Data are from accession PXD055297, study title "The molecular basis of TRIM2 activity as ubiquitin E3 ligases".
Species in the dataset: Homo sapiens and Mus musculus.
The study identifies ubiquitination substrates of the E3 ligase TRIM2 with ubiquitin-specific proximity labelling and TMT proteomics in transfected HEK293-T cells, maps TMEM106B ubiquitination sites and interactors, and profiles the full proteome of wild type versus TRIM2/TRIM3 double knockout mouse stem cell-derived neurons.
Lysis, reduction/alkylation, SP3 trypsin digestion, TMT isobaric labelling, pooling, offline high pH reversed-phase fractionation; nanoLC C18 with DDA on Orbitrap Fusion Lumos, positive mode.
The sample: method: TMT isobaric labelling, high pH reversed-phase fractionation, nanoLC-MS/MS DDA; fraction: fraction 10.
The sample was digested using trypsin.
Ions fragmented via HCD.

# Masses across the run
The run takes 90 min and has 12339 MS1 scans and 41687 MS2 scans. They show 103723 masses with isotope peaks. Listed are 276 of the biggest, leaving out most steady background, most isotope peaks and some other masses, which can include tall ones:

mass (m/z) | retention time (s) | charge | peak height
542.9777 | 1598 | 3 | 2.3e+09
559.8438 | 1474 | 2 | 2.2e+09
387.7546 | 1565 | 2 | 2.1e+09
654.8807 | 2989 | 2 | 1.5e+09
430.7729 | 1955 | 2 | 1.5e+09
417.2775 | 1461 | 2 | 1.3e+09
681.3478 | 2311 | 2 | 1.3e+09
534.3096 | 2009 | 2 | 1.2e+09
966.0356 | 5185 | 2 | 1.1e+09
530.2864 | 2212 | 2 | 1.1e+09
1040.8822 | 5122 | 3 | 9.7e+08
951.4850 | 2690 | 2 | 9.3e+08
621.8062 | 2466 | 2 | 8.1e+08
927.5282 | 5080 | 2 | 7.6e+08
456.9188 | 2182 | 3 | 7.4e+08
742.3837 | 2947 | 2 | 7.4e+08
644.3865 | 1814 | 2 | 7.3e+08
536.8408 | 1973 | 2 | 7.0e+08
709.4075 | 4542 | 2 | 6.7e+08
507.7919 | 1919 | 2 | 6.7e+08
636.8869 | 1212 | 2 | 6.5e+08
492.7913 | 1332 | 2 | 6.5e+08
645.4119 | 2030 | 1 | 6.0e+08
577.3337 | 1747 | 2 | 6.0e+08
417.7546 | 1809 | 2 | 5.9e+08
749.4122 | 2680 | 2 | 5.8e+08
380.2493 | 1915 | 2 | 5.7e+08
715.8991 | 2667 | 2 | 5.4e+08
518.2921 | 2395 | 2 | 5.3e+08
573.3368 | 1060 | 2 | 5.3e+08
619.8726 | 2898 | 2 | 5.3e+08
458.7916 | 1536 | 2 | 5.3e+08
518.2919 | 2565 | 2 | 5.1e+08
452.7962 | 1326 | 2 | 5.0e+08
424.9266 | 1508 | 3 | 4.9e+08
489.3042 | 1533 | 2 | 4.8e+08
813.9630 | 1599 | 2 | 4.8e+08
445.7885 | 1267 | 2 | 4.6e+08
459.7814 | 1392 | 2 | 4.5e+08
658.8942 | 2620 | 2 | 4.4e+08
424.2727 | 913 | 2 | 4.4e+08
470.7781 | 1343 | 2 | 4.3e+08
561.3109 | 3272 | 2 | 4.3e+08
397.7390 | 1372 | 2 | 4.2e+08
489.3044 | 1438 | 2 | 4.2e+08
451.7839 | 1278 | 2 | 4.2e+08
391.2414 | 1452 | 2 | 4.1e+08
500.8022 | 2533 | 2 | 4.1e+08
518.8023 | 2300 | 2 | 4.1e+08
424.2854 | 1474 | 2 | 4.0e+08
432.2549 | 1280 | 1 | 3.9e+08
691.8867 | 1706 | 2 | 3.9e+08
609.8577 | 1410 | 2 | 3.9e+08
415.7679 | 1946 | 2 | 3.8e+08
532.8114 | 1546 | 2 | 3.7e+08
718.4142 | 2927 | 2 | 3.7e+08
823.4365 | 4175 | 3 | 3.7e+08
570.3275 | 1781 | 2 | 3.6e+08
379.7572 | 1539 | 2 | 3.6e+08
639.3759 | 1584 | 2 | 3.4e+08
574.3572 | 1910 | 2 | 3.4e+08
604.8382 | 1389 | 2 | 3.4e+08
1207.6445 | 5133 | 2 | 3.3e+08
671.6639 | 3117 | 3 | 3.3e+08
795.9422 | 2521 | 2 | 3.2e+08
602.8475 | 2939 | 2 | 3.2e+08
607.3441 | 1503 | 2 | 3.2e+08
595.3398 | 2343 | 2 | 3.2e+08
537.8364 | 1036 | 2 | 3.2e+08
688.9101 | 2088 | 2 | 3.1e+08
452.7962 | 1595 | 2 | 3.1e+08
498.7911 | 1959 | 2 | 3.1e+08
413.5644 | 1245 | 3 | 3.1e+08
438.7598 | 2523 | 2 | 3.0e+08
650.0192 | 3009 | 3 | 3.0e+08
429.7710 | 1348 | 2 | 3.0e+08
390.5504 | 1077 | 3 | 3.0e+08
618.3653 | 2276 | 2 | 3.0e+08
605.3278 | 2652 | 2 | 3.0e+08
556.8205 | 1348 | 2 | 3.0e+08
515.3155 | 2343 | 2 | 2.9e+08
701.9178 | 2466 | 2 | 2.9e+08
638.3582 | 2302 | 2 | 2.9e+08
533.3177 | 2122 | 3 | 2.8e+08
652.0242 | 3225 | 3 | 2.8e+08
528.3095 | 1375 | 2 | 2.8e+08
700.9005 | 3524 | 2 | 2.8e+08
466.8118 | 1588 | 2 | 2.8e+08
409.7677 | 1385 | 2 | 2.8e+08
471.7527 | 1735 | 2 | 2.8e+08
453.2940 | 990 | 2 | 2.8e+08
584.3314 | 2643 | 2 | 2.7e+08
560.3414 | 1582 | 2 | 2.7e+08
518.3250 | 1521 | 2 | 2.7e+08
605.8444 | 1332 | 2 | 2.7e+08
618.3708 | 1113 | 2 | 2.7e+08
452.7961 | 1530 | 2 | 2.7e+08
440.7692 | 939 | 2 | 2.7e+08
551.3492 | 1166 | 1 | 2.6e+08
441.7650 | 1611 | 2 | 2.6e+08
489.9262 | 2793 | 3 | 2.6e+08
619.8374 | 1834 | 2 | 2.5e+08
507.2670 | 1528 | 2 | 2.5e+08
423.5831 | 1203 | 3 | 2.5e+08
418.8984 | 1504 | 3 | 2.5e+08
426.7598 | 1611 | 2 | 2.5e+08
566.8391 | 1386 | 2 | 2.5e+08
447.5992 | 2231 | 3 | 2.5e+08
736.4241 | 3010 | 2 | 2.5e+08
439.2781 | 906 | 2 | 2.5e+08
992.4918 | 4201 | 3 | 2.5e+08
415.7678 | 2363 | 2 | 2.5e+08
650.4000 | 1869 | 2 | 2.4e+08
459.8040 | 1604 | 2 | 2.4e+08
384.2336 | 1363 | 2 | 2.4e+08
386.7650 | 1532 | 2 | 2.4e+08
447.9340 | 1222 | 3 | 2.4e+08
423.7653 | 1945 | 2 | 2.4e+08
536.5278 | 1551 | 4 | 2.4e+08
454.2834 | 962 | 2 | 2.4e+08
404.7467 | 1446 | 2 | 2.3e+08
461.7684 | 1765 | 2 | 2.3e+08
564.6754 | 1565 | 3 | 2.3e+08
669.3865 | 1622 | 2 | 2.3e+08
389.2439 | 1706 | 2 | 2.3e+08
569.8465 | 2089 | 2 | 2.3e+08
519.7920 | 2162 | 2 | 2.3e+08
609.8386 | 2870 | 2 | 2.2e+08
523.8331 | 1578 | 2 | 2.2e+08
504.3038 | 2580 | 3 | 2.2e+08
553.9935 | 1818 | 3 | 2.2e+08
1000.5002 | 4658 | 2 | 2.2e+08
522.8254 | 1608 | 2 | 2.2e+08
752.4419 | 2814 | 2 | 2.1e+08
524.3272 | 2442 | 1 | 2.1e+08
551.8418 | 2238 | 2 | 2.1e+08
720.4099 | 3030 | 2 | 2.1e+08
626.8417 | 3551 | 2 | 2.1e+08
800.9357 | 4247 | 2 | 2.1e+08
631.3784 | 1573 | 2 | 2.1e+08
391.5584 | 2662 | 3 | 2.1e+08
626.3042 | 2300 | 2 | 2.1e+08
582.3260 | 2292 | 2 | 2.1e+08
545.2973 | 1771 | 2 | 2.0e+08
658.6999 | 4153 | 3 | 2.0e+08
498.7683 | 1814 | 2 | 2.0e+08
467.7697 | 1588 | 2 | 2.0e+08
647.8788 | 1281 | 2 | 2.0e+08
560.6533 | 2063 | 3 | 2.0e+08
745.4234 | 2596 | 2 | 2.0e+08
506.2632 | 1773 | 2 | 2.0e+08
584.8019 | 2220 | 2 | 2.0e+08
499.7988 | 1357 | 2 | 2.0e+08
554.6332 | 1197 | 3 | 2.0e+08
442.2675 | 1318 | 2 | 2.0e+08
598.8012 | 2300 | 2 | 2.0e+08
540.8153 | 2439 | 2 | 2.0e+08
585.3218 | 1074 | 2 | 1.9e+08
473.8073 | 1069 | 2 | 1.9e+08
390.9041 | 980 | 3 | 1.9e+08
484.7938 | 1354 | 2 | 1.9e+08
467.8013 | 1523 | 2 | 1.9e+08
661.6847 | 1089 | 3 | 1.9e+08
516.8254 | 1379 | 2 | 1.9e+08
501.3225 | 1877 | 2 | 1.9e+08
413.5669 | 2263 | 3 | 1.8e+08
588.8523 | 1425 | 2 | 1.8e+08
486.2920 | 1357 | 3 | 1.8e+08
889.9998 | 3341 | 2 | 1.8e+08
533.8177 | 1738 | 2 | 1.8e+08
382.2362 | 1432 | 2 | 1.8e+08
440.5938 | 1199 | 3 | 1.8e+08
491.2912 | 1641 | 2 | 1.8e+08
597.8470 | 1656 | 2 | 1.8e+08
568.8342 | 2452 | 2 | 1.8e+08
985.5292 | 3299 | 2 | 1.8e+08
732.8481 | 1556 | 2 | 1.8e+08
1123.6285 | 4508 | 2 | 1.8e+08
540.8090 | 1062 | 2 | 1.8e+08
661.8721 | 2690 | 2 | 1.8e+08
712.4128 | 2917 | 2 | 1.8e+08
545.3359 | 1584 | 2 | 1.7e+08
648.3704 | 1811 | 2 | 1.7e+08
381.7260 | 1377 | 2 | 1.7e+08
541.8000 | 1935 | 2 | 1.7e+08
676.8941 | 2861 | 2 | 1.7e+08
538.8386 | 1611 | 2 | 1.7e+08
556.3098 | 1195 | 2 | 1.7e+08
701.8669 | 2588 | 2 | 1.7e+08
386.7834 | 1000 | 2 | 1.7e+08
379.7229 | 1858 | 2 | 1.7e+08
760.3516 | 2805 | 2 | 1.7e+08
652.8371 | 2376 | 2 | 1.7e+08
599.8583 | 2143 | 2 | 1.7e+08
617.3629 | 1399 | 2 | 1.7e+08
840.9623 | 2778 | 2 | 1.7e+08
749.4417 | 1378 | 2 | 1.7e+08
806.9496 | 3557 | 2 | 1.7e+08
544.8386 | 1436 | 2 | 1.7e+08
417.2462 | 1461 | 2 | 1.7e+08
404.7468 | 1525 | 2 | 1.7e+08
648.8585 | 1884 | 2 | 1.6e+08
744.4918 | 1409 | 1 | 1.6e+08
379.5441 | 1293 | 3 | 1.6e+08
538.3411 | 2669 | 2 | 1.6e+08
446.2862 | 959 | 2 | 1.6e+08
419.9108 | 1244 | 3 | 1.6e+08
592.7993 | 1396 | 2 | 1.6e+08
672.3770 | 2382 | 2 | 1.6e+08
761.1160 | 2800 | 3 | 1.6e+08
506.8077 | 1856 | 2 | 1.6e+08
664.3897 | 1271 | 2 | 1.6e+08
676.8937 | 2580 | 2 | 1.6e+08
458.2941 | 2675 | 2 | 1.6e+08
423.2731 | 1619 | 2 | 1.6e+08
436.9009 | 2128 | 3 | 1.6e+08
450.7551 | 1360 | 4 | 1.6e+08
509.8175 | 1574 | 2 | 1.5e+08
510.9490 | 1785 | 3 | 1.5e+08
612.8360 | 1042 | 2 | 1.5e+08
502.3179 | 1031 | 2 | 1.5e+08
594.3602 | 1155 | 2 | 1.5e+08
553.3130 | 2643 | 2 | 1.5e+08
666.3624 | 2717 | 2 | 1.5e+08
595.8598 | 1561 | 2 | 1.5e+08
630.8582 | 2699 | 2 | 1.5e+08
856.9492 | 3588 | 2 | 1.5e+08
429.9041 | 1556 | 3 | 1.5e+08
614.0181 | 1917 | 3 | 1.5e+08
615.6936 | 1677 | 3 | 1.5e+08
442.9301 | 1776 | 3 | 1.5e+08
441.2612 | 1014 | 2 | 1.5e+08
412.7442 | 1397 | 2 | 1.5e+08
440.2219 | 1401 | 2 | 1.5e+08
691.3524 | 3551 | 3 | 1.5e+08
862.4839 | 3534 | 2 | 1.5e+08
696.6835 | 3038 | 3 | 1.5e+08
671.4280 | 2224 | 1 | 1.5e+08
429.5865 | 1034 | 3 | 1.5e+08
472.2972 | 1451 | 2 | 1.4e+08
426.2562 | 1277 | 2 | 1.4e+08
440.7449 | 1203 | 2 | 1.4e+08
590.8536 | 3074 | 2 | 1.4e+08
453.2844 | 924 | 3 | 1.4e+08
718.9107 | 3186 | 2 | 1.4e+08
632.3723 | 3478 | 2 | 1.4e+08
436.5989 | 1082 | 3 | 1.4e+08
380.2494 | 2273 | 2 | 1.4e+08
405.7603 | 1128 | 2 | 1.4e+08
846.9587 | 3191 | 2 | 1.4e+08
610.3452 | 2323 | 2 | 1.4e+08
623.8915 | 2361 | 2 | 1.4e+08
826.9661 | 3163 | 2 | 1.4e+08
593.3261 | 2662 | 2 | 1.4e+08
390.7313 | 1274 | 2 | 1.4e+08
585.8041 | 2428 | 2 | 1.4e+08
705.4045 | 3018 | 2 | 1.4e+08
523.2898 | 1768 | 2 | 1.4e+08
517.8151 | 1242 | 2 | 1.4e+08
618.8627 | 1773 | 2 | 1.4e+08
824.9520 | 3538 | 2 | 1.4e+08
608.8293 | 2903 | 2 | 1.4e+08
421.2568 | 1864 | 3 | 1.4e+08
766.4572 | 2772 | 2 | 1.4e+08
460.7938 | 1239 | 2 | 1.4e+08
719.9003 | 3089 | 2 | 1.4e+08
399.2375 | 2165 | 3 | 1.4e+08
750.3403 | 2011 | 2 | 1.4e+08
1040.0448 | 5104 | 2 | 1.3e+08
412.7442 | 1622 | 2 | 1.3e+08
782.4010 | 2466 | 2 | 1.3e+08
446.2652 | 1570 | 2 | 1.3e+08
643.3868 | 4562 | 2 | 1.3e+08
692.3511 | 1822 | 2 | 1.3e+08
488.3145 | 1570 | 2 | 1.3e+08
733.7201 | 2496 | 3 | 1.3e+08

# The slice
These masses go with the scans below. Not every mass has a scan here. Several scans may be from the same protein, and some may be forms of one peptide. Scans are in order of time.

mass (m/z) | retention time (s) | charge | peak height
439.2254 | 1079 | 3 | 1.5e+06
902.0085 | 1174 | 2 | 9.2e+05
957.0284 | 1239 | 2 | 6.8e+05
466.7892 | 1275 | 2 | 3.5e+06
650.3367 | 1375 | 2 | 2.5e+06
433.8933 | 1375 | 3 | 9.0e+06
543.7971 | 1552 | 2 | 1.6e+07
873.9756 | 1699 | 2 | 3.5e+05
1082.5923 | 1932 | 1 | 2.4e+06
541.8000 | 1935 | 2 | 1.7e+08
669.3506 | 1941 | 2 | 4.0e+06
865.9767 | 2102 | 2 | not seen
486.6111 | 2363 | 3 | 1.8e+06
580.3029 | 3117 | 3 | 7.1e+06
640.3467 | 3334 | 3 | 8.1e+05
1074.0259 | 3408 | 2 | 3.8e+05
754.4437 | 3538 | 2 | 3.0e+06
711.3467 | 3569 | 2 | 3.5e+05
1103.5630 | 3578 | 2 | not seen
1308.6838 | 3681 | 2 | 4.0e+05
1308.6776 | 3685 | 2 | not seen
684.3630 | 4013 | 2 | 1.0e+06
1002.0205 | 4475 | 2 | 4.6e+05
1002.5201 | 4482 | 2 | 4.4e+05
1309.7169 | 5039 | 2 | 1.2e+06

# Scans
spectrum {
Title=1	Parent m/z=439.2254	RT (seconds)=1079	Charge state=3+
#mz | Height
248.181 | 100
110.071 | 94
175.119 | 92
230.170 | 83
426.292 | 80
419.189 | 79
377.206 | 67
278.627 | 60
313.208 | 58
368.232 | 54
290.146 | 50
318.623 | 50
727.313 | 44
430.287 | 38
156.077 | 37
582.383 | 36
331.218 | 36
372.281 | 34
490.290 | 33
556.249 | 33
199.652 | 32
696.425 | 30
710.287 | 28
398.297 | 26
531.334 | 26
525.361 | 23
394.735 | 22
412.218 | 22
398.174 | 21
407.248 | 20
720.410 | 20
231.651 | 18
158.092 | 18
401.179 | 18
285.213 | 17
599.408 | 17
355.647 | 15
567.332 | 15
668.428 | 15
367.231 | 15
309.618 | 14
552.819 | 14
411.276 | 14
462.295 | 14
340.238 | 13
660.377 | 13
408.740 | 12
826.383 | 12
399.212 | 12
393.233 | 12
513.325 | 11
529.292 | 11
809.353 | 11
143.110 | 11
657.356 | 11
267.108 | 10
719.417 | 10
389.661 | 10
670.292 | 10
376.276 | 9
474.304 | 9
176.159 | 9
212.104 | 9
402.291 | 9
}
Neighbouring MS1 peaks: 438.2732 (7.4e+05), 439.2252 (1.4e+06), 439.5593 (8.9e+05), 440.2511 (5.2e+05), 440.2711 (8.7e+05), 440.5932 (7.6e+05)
Labelled peaks: imm. H 110.07; y1-NH3 158.09; y1 175.12; tag ion 230.17; y4(2+) 278.63; y2 290.15; y6-NH3(2+) 355.65; b1 377.21; y3-H2O 401.18; y3 419.19; b2-CH4SO 426.29; a2 462.30; b2 490.29; b3-CH4SO 525.36; y4 556.25; b4-CH4SO 582.38; y5 670.29; b5-CH4SO 696.43; y6-NH3 710.29; y6 727.31; y7-NH3 809.35; y7 826.38
Likeliest peptide: [TMT6plex]-M[Oxidation]IVGNHEDR, 99%
Protein: Glycerol-3-phosphate acyltransferase 4 (Gpat4, Q8K2C8)

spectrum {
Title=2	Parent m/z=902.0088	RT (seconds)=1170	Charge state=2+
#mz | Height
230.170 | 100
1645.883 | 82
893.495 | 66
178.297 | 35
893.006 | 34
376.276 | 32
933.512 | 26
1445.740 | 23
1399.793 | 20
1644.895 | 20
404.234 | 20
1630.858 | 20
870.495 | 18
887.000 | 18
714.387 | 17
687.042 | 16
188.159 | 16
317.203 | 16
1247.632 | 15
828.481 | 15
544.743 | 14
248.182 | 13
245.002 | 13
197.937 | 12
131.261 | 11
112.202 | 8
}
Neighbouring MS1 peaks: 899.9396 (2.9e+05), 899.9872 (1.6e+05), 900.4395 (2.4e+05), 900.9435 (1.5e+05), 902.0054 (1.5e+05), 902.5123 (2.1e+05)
Labelled peaks: tag ion 230.17; b1 317.20; y1 376.28; b2 404.23; b5 714.39; b6 870.50; precursor-H2O(2+) 893.01; precursor-NH3(2+) 893.50; y7 933.51; y11 1399.79
Likeliest peptide: [TMT6plex]-SSPVNRPSSATNK[TMT6plex], 75% / another sequence or form, 25%
Protein: E1A-binding protein p400 (Ep400, Q8CHI8), if the peptide is right

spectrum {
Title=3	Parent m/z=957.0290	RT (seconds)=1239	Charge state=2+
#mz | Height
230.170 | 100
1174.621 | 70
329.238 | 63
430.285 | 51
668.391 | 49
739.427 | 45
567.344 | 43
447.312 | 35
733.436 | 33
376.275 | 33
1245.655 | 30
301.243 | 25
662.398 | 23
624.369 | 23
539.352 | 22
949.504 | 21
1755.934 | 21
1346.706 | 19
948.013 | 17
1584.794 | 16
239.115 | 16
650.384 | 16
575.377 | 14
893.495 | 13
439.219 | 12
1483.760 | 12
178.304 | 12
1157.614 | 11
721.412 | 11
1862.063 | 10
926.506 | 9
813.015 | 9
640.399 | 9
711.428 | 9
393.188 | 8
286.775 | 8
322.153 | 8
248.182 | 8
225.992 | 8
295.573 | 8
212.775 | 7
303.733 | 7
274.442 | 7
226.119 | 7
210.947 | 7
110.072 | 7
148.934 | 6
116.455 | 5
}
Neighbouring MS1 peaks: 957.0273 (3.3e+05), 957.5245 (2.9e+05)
Labelled peaks: imm. H 110.07; int PQ 226.12; tag ion 230.17; int TH 239.12; a1 301.24; b1 329.24; y1 376.28; b2 430.29; y2 447.31; a3 539.35; b3 567.34; y3 575.38; a4 640.40; b4-H2O 650.38; y4 662.40; b4 668.39; a5 711.43; b5-H2O 721.41; y5 733.44; b5 739.43; precursor-H2O(2+) 948.01; y7 949.50; y9 1174.62; y10 1245.66; y11 1346.71; y12 1483.76; y13 1584.79
Likeliest peptide: [TMT6plex]-VTHTAPQSEASQAK[TMT6plex], 99%
Protein: Neuron navigator 3 (Nav3, Q80TN7)

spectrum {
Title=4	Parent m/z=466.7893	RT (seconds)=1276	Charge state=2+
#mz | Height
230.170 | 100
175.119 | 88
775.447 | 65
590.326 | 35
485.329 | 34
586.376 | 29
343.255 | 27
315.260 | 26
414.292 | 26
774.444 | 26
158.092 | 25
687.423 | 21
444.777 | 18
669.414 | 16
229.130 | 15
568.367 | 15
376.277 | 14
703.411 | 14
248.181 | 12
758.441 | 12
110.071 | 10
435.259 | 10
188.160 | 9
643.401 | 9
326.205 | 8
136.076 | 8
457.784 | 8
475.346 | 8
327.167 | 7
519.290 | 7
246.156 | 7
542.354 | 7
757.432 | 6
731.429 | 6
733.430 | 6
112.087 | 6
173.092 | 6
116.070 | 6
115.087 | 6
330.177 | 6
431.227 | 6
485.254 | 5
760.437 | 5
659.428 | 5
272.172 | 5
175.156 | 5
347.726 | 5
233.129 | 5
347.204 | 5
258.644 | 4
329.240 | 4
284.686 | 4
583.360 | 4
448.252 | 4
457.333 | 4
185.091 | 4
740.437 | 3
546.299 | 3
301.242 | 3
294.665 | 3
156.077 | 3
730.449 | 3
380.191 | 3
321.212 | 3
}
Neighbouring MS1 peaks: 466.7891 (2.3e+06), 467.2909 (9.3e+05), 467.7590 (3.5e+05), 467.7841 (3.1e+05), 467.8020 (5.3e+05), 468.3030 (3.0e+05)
Labelled peaks: imm. R-NH3 112.09; y1-NH3 158.09; int AT 173.09; y1 175.12; y2-NH3 229.13; tag ion 230.17; y2 246.16; a1 315.26; y3-NH3 330.18; b1 343.26; y3 347.20; b2 414.29; y4-NH3 431.23; y4 448.25; a3 457.33; precursor-H2O(2+) 457.78; b3 485.33; y5 519.29; b4-H2O 568.37; b4 586.38; y6 590.33; a5 659.43; b5-H2O 669.41; b5 687.42
Likeliest peptide: [TMT6plex]-IAATTAR, 90%
Protein: E1A-binding protein p400 (Ep400, Q8CHI8)

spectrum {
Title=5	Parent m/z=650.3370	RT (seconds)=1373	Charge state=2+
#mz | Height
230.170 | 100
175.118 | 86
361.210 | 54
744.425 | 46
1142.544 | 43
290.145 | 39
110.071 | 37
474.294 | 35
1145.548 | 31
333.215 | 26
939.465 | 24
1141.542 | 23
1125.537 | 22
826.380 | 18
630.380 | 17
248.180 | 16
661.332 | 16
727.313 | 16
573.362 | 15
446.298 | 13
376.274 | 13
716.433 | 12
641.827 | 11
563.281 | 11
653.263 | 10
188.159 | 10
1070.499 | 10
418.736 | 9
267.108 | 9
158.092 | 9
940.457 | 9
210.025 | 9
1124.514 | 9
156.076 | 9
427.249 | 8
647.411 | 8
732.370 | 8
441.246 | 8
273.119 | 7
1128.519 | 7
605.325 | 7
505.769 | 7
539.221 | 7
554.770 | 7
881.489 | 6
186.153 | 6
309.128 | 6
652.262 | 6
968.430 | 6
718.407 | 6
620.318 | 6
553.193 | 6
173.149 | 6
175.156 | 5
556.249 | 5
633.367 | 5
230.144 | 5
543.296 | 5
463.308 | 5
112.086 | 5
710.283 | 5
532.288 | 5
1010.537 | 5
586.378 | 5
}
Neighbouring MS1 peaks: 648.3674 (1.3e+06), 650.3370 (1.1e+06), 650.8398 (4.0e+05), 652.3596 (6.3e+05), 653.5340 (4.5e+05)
Against scan 1, this peptide measures about 15.99 Da lighter. Recurring here: that scan's y1, y2, y4, y6 and y7. Shifted by that mass: that scan's b1 to 361.21, b2 to 474.29.
Labelled peaks: imm. H 110.07; imm. R-NH3 112.09; y1-NH3 158.09; y1 175.12; tag ion 230.17; int HE 267.11; y2-NH3 273.12; y2 290.15; int GNH 309.13; a1 333.22; b1 361.21; b6(2+) 441.25; a2 446.30; b2 474.29; b7(2+) 505.77; y4-NH3 539.22; b8-NH3(2+) 554.77; y4 556.25; b8(2+) 563.28; b3 573.36; b4 630.38; precursor-NH3(2+) 641.83; y5-NH3 653.26; y6-NH3 710.28; a5 716.43; y6 727.31; b5 744.43; y7 826.38; b6 881.49; y8 939.47; b7 1010.54
Likeliest peptide: [TMT6plex]-MIVGNHEDR, 99%
Protein: Glycerol-3-phosphate acyltransferase 4 (Gpat4, Q8K2C8)

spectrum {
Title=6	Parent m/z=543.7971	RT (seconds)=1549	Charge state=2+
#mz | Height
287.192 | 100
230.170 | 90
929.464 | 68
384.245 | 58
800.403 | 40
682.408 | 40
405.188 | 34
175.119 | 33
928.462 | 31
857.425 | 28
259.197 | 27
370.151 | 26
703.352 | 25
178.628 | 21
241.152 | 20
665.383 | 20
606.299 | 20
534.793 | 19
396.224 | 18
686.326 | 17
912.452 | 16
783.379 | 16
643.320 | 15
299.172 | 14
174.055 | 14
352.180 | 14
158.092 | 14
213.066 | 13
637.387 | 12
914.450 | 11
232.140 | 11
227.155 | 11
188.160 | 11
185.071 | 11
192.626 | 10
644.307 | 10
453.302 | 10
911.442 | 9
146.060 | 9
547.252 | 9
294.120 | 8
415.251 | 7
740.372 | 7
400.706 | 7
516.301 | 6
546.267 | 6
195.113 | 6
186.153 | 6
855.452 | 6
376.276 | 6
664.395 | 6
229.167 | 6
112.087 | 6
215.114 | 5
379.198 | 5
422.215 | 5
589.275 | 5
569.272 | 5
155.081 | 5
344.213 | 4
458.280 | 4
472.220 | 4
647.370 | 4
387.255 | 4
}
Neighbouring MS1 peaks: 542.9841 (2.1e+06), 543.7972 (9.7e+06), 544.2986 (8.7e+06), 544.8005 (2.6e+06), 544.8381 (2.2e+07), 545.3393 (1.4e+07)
Labelled peaks: imm. R-NH3 112.09; y1-NH3 158.09; y1 175.12; int PP 195.11; y2-NH3 215.11; tag ion 230.17; y2 232.14; a1 259.20; b1 287.19; y6(2+) 352.18; int PPPS 379.20; b2 384.25; y7(2+) 400.71; y3-NH3 405.19; y3 422.22; a3 453.30; int PPSW[Trp->Kynurenin] 472.22; precursor-H2O(2+) 534.79; int PPPSW[Trp->Kynurenin] 569.27; y5-NH3 589.28; y5 606.30; a5 637.39; b5-H2O 647.37; b5 665.38; y6-NH3 686.33; y6 703.35; y7-NH3 783.38; y7 800.40; b6 855.45
Likeliest peptide: [TMT6plex]-GPPPSW[Trp->Kynurenin]GR, 90%
Protein: Serine/arginine-rich splicing factor 3 (Srsf3, P84104)

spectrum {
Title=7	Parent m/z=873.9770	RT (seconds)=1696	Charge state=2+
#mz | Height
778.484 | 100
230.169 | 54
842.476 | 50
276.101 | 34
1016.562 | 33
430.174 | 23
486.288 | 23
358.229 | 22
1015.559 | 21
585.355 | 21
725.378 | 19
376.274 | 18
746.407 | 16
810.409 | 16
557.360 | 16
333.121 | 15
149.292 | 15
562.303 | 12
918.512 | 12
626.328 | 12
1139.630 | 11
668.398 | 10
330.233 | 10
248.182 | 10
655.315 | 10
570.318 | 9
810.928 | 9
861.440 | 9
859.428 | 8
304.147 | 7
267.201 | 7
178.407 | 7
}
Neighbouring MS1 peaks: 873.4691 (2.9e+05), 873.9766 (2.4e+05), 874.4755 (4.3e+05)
Labelled peaks: tag ion 230.17; a1 330.23; b1 358.23; y1 376.27; b2 486.29; a3 557.36; b3 585.36; y6 918.51; y7 1015.56
Likeliest peptide: [TMT6plex]-QQVM[Oxidation]PPTEQSK[TMT6plex], 99%
Protein: E1A-binding protein p400 (Ep400, Q8CHI8)

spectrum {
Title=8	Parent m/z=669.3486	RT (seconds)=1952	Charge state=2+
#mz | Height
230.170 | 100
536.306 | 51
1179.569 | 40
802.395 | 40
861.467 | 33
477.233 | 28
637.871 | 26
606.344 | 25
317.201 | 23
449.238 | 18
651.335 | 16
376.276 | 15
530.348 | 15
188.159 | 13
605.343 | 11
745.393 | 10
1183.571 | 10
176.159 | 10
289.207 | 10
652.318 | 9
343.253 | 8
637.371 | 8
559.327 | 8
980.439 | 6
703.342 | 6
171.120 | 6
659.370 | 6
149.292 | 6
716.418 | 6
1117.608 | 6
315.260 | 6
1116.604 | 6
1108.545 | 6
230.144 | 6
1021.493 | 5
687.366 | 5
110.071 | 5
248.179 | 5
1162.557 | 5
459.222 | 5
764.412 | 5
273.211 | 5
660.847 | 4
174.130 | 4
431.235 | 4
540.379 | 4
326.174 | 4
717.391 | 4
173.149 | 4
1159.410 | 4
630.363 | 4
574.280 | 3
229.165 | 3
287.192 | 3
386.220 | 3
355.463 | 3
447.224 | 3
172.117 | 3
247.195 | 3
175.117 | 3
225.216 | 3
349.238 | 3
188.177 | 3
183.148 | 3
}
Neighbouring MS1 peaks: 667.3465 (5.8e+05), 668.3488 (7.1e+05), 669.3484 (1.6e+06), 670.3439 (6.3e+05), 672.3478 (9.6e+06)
Labelled peaks: tag ion 230.17; a1 289.21; b1 317.20; y1 376.28; y5(2+) 431.24; a2 449.24; b2-H2O 459.22; b2 477.23; y2 536.31; b3 574.28; y3 651.34; a4 659.37; precursor-NH3(2+) 660.85; b4 687.37; y4 764.41; b5 802.40; y5 861.47; y6 1021.49
Likeliest peptide: [TMT6plex]-SC[Carbamidomethyl]PLDC[Carbamidomethyl]K[TMT6plex], 99%
Protein: Serine/arginine-rich splicing factor 3 (Srsf3, P84104)

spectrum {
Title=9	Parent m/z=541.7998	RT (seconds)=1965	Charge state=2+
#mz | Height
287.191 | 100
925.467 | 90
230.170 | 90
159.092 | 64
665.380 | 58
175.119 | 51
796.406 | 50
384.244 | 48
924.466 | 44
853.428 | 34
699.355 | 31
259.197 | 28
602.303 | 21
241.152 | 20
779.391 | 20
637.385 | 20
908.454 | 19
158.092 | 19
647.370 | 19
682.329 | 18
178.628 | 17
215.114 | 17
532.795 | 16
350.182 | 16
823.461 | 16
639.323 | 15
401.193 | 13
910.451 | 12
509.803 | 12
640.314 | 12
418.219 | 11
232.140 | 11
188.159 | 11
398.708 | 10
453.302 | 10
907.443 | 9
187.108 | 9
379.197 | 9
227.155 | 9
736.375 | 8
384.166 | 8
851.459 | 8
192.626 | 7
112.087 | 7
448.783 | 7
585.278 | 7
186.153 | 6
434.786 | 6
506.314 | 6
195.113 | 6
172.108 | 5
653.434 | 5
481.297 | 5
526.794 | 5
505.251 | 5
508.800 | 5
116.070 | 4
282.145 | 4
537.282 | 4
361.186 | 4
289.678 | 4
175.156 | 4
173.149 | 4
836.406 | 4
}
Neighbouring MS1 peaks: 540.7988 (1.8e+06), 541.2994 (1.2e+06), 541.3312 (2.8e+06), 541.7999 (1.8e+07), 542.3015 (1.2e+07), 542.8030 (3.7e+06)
Relative to scan 6, this peptide measures about 3.99 Da lighter. Recurring here: scan 6's b1, b2, b5, y1 and y2. Shifted by that mass, divided by the ion's charge: scan 6's b6 to 851.46, y3 to 418.22, y5 to 602.30, y6 to 699.36, y6(2+) to 350.18.
Labelled peaks: imm. R-NH3 112.09; y1-NH3 158.09; imm. W 159.09; y1 175.12; int PP 195.11; y2-NH3 215.11; tag ion 230.17; y2 232.14; a1 259.20; int PPS 282.15; b1 287.19; y6(2+) 350.18; int PPPS 379.20; b2 384.24; y7(2+) 398.71; y3-NH3 401.19; y3 418.22; a3 453.30; b3 481.30; y4 505.25; precursor-H2O(2+) 532.80; y5-NH3 585.28; y5 602.30; a5 637.39; b5-H2O 647.37; b5 665.38; y6-NH3 682.33; y6 699.36; y7 796.41; a6 823.46; b6 851.46
Likeliest peptide: [TMT6plex]-GPPPSWGR, 99%
Protein: Serine/arginine-rich splicing factor 3 (Srsf3, P84104)

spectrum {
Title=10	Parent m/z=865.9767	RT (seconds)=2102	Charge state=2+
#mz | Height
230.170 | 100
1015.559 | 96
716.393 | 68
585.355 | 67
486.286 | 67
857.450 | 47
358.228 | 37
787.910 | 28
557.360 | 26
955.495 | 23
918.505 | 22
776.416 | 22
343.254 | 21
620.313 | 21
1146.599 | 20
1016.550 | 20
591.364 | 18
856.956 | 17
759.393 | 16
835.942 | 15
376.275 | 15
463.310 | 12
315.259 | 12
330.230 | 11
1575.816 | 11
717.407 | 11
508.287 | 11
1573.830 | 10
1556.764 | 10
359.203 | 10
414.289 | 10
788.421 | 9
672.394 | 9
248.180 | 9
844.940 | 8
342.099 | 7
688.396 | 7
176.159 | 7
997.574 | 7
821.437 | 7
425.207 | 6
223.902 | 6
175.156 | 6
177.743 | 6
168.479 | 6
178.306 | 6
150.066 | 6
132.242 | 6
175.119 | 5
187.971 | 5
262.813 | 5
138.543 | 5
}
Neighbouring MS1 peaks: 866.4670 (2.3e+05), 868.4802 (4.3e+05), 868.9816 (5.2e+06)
Compared with scan 7, the neutral mass is about 16.00 Da lighter. Recurring here: scan 7's b1, b2, b3, y1, y6 and y7.
Labelled peaks: tag ion 230.17; a1 330.23; b1 358.23; y1 376.28; y2 463.31; b2 486.29; y7(2+) 508.29; a3 557.36; b3 585.36; y3 591.36; a4 688.40; b4 716.39; y6 918.51; y7 1015.56; y8 1146.60
Likeliest peptide: [TMT6plex]-QQVMPPTEQSK[TMT6plex], 99%
Protein: E1A-binding protein p400 (Ep400, Q8CHI8)

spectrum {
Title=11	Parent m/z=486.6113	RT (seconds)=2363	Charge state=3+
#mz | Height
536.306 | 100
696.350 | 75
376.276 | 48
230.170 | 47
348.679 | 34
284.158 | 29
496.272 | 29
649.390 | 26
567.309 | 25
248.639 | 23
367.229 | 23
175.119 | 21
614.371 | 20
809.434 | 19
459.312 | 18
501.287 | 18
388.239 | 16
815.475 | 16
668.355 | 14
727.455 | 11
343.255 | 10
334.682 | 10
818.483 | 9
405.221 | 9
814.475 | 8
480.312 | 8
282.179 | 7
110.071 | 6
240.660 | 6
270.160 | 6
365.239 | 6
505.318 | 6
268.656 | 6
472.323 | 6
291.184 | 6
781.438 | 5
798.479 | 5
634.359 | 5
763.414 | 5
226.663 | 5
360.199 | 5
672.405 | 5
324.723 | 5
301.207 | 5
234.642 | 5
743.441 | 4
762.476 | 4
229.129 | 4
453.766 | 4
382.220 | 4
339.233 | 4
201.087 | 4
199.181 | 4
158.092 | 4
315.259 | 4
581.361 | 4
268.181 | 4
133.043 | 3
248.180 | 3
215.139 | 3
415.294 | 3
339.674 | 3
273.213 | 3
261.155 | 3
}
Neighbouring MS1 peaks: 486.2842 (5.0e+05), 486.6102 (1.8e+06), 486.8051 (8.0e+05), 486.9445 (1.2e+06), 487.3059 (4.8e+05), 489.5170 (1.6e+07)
Labelled peaks: imm. H 110.07; imm. C(cam) 133.04; int EA 201.09; tag ion 230.17; b2(2+) 248.64; y2(2+) 268.66; b3(2+) 284.16; a1 339.23; b4-H2O(2+) 339.67; b4(2+) 348.68; b1 367.23; y1 376.28; b5(2+) 405.22; b2 496.27; y2 536.31; b3 567.31; y3 649.39; a4 668.36; b4 696.35; y4 762.48; a5 781.44; b5 809.43
Likeliest peptide: [TMT6plex]-HEAELLC[Carbamidomethyl]K[TMT6plex], 99%
Protein: E1A-binding protein p400 (Ep400, Q8CHI8)

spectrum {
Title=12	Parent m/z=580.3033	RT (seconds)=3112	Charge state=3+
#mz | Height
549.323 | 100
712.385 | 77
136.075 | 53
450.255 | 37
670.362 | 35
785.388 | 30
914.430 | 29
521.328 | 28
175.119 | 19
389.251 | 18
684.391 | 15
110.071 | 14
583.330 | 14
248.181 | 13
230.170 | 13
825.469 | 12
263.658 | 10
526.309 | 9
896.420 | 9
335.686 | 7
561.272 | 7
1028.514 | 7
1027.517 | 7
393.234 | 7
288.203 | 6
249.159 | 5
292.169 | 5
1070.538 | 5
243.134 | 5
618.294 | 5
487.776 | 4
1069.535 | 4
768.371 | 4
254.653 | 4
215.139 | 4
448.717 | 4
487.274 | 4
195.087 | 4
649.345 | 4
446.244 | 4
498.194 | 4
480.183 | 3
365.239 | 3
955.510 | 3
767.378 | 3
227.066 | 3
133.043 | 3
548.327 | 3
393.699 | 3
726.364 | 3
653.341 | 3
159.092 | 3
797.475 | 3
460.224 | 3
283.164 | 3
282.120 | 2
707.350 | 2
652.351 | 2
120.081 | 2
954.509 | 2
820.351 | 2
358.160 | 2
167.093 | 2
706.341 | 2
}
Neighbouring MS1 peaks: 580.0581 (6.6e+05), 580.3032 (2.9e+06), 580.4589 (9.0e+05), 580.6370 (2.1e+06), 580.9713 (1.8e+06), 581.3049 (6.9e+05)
Labelled peaks: imm. H 110.07; imm. Y 136.08; int GH-CO 167.09; y1 175.12; int GH 195.09; int TL 215.14; tag ion 230.17; int LE 243.13; y4-H2O(2+) 254.65; y4(2+) 263.66; int SGH 282.12; y5-H2O(2+) 283.16; y2 288.20; y5(2+) 292.17; y6(2+) 335.69; int LED 358.16; a1 365.24; y3 389.25; b1 393.23; y8-H2O(2+) 448.72; b2 450.26; a3 521.33; y4 526.31; b3 549.32; y5 583.33; y6-H2O 652.35; y6-NH3 653.34; y6 670.36; a4 684.39; b4 712.39; y7-H2O 767.38; y7 785.39; a5 797.48; b5 825.47; y8-H2O 896.42; y8 914.43; b6 954.51; y9 1027.52; y9+i 1028.51; b7 1069.54; b7+i 1070.54
Likeliest peptide: [TMT6plex]-YGVYLEDSGHTLR, 99%
Protein: Peroxiredoxin-4 (Prdx4, O08807)

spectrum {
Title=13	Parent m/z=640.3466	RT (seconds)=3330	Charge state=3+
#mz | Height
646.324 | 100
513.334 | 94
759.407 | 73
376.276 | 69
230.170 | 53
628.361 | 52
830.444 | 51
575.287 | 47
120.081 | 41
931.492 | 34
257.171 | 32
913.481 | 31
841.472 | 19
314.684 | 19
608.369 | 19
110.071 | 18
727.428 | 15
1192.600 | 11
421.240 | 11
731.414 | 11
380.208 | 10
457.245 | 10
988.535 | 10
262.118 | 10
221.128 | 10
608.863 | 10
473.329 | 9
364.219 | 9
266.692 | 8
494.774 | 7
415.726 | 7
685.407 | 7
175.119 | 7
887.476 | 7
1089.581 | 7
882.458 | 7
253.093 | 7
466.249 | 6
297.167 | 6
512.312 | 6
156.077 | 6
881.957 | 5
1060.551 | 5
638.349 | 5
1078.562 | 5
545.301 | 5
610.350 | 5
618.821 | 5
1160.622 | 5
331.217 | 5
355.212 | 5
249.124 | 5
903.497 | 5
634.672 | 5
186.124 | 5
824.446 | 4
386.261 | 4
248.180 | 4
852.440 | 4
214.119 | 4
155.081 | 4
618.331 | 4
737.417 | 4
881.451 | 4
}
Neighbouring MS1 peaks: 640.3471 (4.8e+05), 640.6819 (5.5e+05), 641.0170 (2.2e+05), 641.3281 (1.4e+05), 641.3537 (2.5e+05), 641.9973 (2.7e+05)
Labelled peaks: imm. H 110.07; imm. F 120.08; int NV-CO 186.12; int NV 214.12; int TF-CO 221.13; tag ion 230.17; int TF 249.12; int DH 253.09; y2(2+) 257.17; int FN 262.12; y3(2+) 314.68; b1 331.22; y4-H2O(2+) 355.21; y4(2+) 364.22; y1 376.28; y5(2+) 421.24; y6(2+) 494.77; y2 513.33; y7(2+) 545.30; b3 575.29; y3-H2O 610.35; a4 618.33; y3 628.36; precursor-NH3(3+) 634.67; b4 646.32; y4 727.43; a5 731.41; b5 759.41; y5-NH3 824.45; b6 830.44; y5 841.47; a7 903.50; b7-H2O 913.48; b7 931.49; y6 988.54; b8-H2O 1060.55; b8 1078.56; y7 1089.58; y8 1160.62; b9 1192.60
Likeliest peptide: [TMT6plex]-TEDAIATFNVDHK[TMT6plex], 99%
Protein: Neuron navigator 3 (Nav3, Q80TN7)

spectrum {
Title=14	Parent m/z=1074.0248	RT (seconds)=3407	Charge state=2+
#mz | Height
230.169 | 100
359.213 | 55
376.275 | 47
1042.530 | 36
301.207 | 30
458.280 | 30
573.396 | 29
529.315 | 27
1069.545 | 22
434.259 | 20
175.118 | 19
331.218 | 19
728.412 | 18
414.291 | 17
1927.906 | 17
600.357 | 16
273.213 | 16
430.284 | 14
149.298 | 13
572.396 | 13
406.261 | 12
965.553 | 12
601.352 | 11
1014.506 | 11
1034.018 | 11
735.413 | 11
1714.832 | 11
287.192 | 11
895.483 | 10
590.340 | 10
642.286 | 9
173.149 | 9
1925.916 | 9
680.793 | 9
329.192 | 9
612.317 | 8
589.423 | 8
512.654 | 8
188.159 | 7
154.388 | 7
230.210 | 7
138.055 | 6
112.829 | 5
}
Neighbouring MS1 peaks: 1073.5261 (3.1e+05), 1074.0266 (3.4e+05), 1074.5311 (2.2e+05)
Labelled peaks: y1 175.12; tag ion 230.17; a1 331.22; b1 359.21; a2 430.28; b2 458.28; b3 529.32; b4 600.36; b5 728.41; y6 735.41; b8 1014.51
Likeliest peptide: [TMT6plex]-EVAAQGNDYSM[Oxidation]AFLTQR at M+1, 99%
Protein: E1A-binding protein p400 (Ep400, Q8CHI8)

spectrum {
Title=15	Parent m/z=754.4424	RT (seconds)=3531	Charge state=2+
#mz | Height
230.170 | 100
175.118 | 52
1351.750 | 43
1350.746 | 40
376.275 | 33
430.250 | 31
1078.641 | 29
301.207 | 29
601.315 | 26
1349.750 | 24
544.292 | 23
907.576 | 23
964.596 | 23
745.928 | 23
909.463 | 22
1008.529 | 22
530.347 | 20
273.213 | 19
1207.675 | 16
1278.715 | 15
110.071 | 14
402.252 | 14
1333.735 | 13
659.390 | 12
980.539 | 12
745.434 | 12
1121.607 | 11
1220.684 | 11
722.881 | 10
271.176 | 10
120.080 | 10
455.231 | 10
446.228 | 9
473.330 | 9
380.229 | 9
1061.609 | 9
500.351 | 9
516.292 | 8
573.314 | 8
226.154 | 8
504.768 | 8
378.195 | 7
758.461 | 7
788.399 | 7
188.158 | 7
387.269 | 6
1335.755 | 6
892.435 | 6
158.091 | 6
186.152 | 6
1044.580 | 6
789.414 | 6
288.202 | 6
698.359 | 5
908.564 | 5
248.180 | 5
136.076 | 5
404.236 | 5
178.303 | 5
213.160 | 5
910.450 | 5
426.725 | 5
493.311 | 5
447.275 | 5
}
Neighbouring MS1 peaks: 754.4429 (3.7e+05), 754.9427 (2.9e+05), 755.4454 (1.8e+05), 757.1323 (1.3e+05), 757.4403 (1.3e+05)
Labelled peaks: y1-NH3 158.09; y1 175.12; int VL 213.16; tag ion 230.17; y2-NH3 271.18; a1 273.21; y2 288.20; b1 301.21; y3 387.27; a2 402.25; b2 430.25; y4 500.35; a3 516.29; b3 544.29; a4 573.31; b4 601.32; b5 698.36; precursor-H2O(2+) 745.43; precursor-NH3(2+) 745.93; b8-NH3 892.44; y9 907.58; b8 909.46; y10 964.60; a9 980.54; b9 1008.53; y11-NH3 1061.61; y11 1078.64; b10 1121.61; y12 1207.68; b11 1220.68
Likeliest peptide: [TMT6plex]-AENGPGPGVLVLR, 99%
Protein: Insulin-like growth factor 1 receptor (Igf1r, Q60751)

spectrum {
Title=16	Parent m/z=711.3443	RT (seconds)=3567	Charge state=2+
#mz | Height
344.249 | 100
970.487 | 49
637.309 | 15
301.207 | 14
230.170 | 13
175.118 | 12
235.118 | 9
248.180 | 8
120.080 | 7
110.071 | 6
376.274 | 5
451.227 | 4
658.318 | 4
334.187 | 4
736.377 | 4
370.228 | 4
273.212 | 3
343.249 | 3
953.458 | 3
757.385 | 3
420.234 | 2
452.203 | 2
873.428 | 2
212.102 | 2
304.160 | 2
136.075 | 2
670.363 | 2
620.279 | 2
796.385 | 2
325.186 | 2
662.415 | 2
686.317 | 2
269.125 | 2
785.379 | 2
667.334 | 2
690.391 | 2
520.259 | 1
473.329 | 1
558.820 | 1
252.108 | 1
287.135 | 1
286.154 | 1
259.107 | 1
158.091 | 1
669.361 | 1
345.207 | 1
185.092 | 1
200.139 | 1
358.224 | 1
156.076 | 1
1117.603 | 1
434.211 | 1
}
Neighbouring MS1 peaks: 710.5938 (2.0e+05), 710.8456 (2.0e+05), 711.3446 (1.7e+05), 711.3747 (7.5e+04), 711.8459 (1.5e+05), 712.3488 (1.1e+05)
Labelled peaks: imm. H 110.07; imm. F 120.08; y1-NH3 158.09; y1 175.12; tag ion 230.17; int PH 235.12; a1 273.21; y2-H2O 286.15; y2-NH3 287.14; b1 301.21; y2 304.16; int PHV 334.19; y3 451.23; b2 452.20; y4-NH3 620.28; y4 637.31; a4 658.32; int PHVWF 667.33; b4 686.32; y5 736.38; a5 757.39; b5 785.38; y6 873.43; b6-H2O 953.46; y7 970.49
Likeliest peptide: [TMT6plex]-AC[Trioxidation]PHVWFER, 90%
Protein: Glycerol-3-phosphate acyltransferase 4 (Gpat4, Q8K2C8) (or a close relative)

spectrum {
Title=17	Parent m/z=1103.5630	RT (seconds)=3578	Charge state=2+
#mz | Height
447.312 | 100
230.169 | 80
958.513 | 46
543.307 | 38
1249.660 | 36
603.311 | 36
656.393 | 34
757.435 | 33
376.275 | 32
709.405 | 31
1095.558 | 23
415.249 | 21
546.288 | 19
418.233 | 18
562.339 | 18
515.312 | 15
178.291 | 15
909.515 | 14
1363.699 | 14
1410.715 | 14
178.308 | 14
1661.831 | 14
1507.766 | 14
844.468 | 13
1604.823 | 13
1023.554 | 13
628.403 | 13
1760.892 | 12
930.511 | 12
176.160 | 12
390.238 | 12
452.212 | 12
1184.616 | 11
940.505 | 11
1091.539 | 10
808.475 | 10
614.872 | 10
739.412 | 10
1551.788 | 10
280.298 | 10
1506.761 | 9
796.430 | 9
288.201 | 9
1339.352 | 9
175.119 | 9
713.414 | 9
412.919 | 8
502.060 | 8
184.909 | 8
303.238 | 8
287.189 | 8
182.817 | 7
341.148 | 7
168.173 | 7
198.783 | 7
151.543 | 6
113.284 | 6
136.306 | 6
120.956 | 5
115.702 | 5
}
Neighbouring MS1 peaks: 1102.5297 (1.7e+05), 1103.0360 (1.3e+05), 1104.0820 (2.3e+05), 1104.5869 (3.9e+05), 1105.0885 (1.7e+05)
Labelled peaks: y1 175.12; tag ion 230.17; b1 287.19; y2 288.20; a2 390.24; b2 418.23; b3 546.29; b4 603.31; y6 739.41; y7 796.43; y8 909.52; y11 1184.62; b12 1410.72; y14 1506.76; y14+i 1507.77; b15 1661.83
Likeliest peptide: [TMT6plex]-GMQGPPPQGSMLGPPQELR, 99%
Protein: pre-mRNA 3' end processing protein WDR33 (Wdr33, Q8K4P0)

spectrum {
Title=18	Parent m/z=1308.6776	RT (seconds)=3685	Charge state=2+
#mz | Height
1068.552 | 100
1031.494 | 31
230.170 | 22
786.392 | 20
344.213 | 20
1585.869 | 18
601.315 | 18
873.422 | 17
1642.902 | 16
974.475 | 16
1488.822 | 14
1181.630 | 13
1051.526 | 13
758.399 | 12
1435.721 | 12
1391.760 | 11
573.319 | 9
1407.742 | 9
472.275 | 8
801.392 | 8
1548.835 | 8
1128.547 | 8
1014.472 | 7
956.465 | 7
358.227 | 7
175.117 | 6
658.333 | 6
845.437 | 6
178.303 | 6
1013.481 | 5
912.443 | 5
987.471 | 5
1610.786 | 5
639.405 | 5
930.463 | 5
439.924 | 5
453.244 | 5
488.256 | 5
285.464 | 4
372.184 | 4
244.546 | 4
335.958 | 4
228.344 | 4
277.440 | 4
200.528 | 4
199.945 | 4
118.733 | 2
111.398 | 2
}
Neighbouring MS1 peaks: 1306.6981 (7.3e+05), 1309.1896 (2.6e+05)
Labelled peaks: y1 175.12; tag ion 230.17; b1 344.21; int PGLGQ 453.24; b2 472.28; y5 488.26; a3 573.32; b3 601.32; b4 658.33; a5 758.40; b5 786.39; y8 801.39; b6 873.42; b7-H2O 956.47; b7 974.48; b8-H2O 1013.48; b8-NH3 1014.47; b8 1031.49; y11-NH3 1051.53; y11 1068.55; b9 1128.55; y12 1181.63; y14 1391.76; a12 1407.74; b12 1435.72; y15 1488.82; b13 1548.84; y16 1585.87; y17 1642.90
Likeliest peptide: [TMT6plex]-NQEGQSTGPPPLIPGLGQQGAQGR, 90%
Protein: pre-mRNA 3' end processing protein WDR33 (Wdr33, Q8K4P0)

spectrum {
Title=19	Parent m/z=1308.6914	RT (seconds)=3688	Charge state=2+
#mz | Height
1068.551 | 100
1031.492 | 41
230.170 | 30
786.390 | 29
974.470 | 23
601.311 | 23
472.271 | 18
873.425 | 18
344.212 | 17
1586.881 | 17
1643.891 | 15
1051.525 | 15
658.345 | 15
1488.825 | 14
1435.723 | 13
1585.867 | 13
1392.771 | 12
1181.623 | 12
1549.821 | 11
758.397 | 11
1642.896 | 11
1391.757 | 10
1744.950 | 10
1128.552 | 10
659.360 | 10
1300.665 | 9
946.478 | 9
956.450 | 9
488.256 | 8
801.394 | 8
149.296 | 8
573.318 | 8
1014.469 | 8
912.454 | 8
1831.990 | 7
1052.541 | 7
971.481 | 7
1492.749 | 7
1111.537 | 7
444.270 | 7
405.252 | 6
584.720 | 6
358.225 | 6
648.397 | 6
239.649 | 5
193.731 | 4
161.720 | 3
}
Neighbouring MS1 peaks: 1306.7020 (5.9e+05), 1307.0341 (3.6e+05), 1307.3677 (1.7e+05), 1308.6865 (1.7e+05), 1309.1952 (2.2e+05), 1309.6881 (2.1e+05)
Same precursor as scan 18 and at about the same time. Shared peaks include that scan's y5, y8, y11, y12, y14, y15, y16 and y17.
Labelled peaks: tag ion 230.17; b1 344.21; a2 444.27; b2 472.27; y5 488.26; a3 573.32; b3 601.31; a5 758.40; b5 786.39; y8 801.39; b6 873.43; a7 946.48; b7-H2O 956.45; b7 974.47; b8-NH3 1014.47; b8 1031.49; y11-NH3 1051.53; y11 1068.55; b9 1128.55; y12 1181.62; y14 1391.76; y14+i 1392.77; b12 1435.72; y15 1488.83; y16 1585.87; y16+i 1586.88; y17 1642.90; y17+i 1643.89
Likeliest peptide: [TMT6plex]-NQEGQSTGPPPLIPGLGQQGAQGR, 99%
Protein: pre-mRNA 3' end processing protein WDR33 (Wdr33, Q8K4P0)

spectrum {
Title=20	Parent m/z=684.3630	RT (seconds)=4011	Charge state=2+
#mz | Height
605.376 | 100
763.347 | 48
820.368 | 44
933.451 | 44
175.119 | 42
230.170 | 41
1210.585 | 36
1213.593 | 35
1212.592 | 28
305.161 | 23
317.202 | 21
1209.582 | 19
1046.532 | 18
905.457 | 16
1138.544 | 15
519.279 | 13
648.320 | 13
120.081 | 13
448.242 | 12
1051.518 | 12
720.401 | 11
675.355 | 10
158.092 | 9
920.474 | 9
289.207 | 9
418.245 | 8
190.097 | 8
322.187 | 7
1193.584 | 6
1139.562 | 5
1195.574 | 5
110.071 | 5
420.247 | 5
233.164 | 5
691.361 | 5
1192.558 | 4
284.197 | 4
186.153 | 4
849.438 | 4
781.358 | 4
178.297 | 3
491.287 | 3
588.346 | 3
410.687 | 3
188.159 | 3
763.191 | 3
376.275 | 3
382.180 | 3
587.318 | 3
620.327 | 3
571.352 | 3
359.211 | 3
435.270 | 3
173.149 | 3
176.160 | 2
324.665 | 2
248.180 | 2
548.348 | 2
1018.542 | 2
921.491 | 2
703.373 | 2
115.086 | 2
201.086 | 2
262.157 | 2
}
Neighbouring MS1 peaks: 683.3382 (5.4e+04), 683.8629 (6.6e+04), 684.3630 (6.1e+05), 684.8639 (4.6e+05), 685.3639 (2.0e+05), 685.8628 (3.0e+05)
Labelled peaks: imm. F 120.08; y1-NH3 158.09; y1 175.12; int AE 201.09; tag ion 230.17; int GLL 284.20; a1 289.21; y2-NH3 305.16; b1 317.20; y2 322.19; y3-NH3 418.25; a2 420.25; y3 435.27; b2 448.24; a3 491.29; b3 519.28; y4 548.35; y5-NH3 588.35; y5 605.38; a4 620.33; b4 648.32; precursor-H2O(2+) 675.36; y6-NH3 703.37; y6 720.40; b5 763.35; b6 820.37; y7 849.44; a7 905.46; y8 920.47; b7 933.45; a8 1018.54; b8 1046.53; y9 1051.52
Likeliest peptide: [TMT6plex]-SMAEDGLLFR, 99%
Protein: Cationic amino acid transporter 3 (Slc7a3, P70423)

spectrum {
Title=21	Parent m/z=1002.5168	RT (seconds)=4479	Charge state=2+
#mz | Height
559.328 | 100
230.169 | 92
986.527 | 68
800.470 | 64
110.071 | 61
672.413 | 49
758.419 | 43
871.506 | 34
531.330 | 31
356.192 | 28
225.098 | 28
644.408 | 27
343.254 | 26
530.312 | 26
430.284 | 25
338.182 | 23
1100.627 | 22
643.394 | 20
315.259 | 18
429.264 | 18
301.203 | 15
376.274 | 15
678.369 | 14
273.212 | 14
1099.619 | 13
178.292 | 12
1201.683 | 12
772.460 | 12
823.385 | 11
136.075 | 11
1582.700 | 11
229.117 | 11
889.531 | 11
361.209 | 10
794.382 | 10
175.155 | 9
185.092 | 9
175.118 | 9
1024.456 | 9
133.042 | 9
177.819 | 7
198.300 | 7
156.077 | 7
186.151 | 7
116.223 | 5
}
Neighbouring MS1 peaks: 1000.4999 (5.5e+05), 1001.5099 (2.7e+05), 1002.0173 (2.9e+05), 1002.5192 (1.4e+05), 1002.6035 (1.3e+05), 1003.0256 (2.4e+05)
Labelled peaks: imm. H 110.07; imm. C(cam) 133.04; tag ion 230.17; a1 273.21; b1 301.20; y3-H2O 338.18; y3 356.19; b2 429.26; b3 530.31; b4 643.39; b5 758.42; b6 871.51; b7 986.53; b8 1099.62; b8+i 1100.63
Likeliest peptide: [TMT6plex]-AQTIDLDLTTSC[Carbamidomethyl]VHSI at M+1, 99%
Protein: Cationic amino acid transporter 3 (Slc7a3, P70423)

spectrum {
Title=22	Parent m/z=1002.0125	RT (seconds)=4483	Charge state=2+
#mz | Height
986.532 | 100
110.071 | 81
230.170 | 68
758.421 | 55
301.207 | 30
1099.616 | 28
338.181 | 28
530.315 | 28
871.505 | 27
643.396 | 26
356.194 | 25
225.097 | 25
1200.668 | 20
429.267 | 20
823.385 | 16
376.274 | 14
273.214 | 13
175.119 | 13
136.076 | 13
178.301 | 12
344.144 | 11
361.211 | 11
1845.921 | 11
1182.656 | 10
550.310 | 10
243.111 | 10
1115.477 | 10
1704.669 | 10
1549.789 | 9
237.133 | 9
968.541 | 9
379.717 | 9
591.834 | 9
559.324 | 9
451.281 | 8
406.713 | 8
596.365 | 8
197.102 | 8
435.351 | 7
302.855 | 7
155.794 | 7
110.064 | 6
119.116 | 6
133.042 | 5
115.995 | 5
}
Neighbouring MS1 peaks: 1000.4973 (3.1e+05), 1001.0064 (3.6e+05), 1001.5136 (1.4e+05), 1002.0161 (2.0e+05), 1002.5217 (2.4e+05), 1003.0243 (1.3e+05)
Labelled peaks: imm. H 110.07; imm. C(cam) 133.04; int HS-CO 197.10; int HS 225.10; tag ion 230.17; int VH 237.13; a1 273.21; b1 301.21; y3-H2O 338.18; int DLD 344.14; y3 356.19; b2 429.27; b3 530.32; b4 643.40; b5 758.42; b6 871.51; b7 986.53; b8 1099.62; b9-H2O 1182.66; b9 1200.67
Likeliest peptide: [TMT6plex]-AQTIDLDLTTSC[Carbamidomethyl]VHSI, 90%
Protein: Cationic amino acid transporter 3 (Slc7a3, P70423)

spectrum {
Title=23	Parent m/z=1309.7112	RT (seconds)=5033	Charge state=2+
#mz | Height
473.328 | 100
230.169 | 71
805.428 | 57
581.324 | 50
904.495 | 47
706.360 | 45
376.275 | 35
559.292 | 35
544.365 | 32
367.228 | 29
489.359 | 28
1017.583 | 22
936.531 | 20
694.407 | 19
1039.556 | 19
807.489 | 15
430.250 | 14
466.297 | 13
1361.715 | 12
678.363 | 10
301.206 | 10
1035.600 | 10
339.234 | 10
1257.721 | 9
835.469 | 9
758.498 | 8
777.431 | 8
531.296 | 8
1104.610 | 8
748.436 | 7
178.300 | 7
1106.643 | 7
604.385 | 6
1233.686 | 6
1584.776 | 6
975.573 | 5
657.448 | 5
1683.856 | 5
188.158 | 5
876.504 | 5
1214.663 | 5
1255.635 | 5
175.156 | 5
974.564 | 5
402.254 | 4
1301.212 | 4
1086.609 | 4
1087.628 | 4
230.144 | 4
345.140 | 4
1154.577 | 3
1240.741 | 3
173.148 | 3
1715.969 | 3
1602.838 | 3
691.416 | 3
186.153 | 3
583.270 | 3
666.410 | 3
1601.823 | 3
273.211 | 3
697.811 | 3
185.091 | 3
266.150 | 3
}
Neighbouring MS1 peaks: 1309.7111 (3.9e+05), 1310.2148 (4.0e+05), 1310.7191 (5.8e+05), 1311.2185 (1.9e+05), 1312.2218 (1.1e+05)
Labelled peaks: int PS 185.09; tag ion 230.17; a1 273.21; b1 301.21; int SQE 345.14; y1 376.28; a2 402.25; b2 430.25; y2 473.33; a3 531.30; y3 544.37; b3 559.29; y4 657.45; a4 678.36; b4 706.36; y5 758.50; a5 777.43; b5 805.43; a6 876.50; b6 904.50; y7 974.56; y7+i 975.57; b7 1017.58; b8-H2O 1086.61; b8 1104.61; b9-H2O 1214.66; y10 1257.72; precursor-NH3(2+) 1301.21; b10 1361.72
Likeliest peptide: [TMT6plex]-AEEFVVLSQEPSVSETIAPK[TMT6plex], 90%
Protein: E1A-binding protein p400 (Ep400, Q8CHI8)

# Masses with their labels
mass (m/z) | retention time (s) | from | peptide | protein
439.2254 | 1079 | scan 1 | [TMT6plex]-M[Oxidation]IVGNHEDR | Gpat4
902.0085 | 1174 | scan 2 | [TMT6plex]-SSPVNRPSSATNK[TMT6plex] (uncertain) | Ep400, if the peptide is right
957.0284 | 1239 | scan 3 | [TMT6plex]-VTHTAPQSEASQAK[TMT6plex] | Nav3
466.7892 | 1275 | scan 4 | [TMT6plex]-IAATTAR | Ep400
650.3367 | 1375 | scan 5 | [TMT6plex]-MIVGNHEDR | Gpat4
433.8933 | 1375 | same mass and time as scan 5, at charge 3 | [TMT6plex]-MIVGNHEDR | Gpat4
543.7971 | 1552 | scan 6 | [TMT6plex]-GPPPSW[Trp->Kynurenin]GR | Srsf3
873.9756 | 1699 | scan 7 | [TMT6plex]-QQVM[Oxidation]PPTEQSK[TMT6plex] | Ep400
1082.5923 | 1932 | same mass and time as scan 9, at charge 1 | [TMT6plex]-GPPPSWGR | Srsf3
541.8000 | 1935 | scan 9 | [TMT6plex]-GPPPSWGR | Srsf3
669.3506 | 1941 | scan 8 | [TMT6plex]-SC[Carbamidomethyl]PLDC[Carbamidomethyl]K[TMT6plex] | Srsf3
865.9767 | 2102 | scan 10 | [TMT6plex]-QQVMPPTEQSK[TMT6plex] | Ep400
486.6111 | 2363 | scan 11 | [TMT6plex]-HEAELLC[Carbamidomethyl]K[TMT6plex] | Ep400
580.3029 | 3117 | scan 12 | [TMT6plex]-YGVYLEDSGHTLR | Prdx4
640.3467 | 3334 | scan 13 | [TMT6plex]-TEDAIATFNVDHK[TMT6plex] | Nav3
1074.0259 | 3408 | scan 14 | [TMT6plex]-EVAAQGNDYSM[Oxidation]AFLTQR at M+1 | Ep400
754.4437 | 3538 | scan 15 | [TMT6plex]-AENGPGPGVLVLR | Igf1r
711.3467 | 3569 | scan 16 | [TMT6plex]-AC[Trioxidation]PHVWFER | Gpat4 (or a close relative)
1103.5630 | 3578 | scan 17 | [TMT6plex]-GMQGPPPQGSMLGPPQELR | Wdr33
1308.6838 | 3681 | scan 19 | [TMT6plex]-NQEGQSTGPPPLIPGLGQQGAQGR | Wdr33
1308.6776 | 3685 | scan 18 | [TMT6plex]-NQEGQSTGPPPLIPGLGQQGAQGR | Wdr33
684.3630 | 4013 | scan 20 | [TMT6plex]-SMAEDGLLFR | Slc7a3
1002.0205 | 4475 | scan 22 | [TMT6plex]-AQTIDLDLTTSC[Carbamidomethyl]VHSI | Slc7a3
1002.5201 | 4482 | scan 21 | [TMT6plex]-AQTIDLDLTTSC[Carbamidomethyl]VHSI at M+1 | Slc7a3
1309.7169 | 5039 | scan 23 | [TMT6plex]-AEEFVVLSQEPSVSETIAPK[TMT6plex] | Ep400

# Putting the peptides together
- Scans 1, 5 and 16: 2 peptides of Glycerol-3-phosphate acyltransferase 4 (Gpat4, Q8K2C8). These scans cover residues 284-292 and 445-453 of its 456 residues. 1 of the peptides could also come from a close relative.
- Scans 3 and 13: 2 peptides of Neuron navigator 3 (Nav3, Q80TN7). These scans cover residues 203-216 and 2056-2068 of its 2359 residues.
- Scans 4, 7, 10, 11, 14 and 23: 5 peptides of E1A-binding protein p400 (Ep400, Q8CHI8). These scans cover residues 506-516, 868-874, 1424-1431, 1958-1974 and 1995-2014 of its 3072 residues. Scan 2 may belong here too.
- Scans 6, 8 and 9: 2 peptides of Serine/arginine-rich splicing factor 3 (Srsf3, P84104). These scans cover residues 5-11 and 91-98 of its 164 residues.
- Scans 17, 18 and 19: 2 peptides of pre-mRNA 3' end processing protein WDR33 (Wdr33, Q8K4P0). These scans cover residues 829-847 and 913-936 of its 1330 residues.
- Scans 20, 21 and 22: 2 peptides of Cationic amino acid transporter 3 (Slc7a3, P70423). These scans cover residues 362-371 and 603-618 of its 618 residues.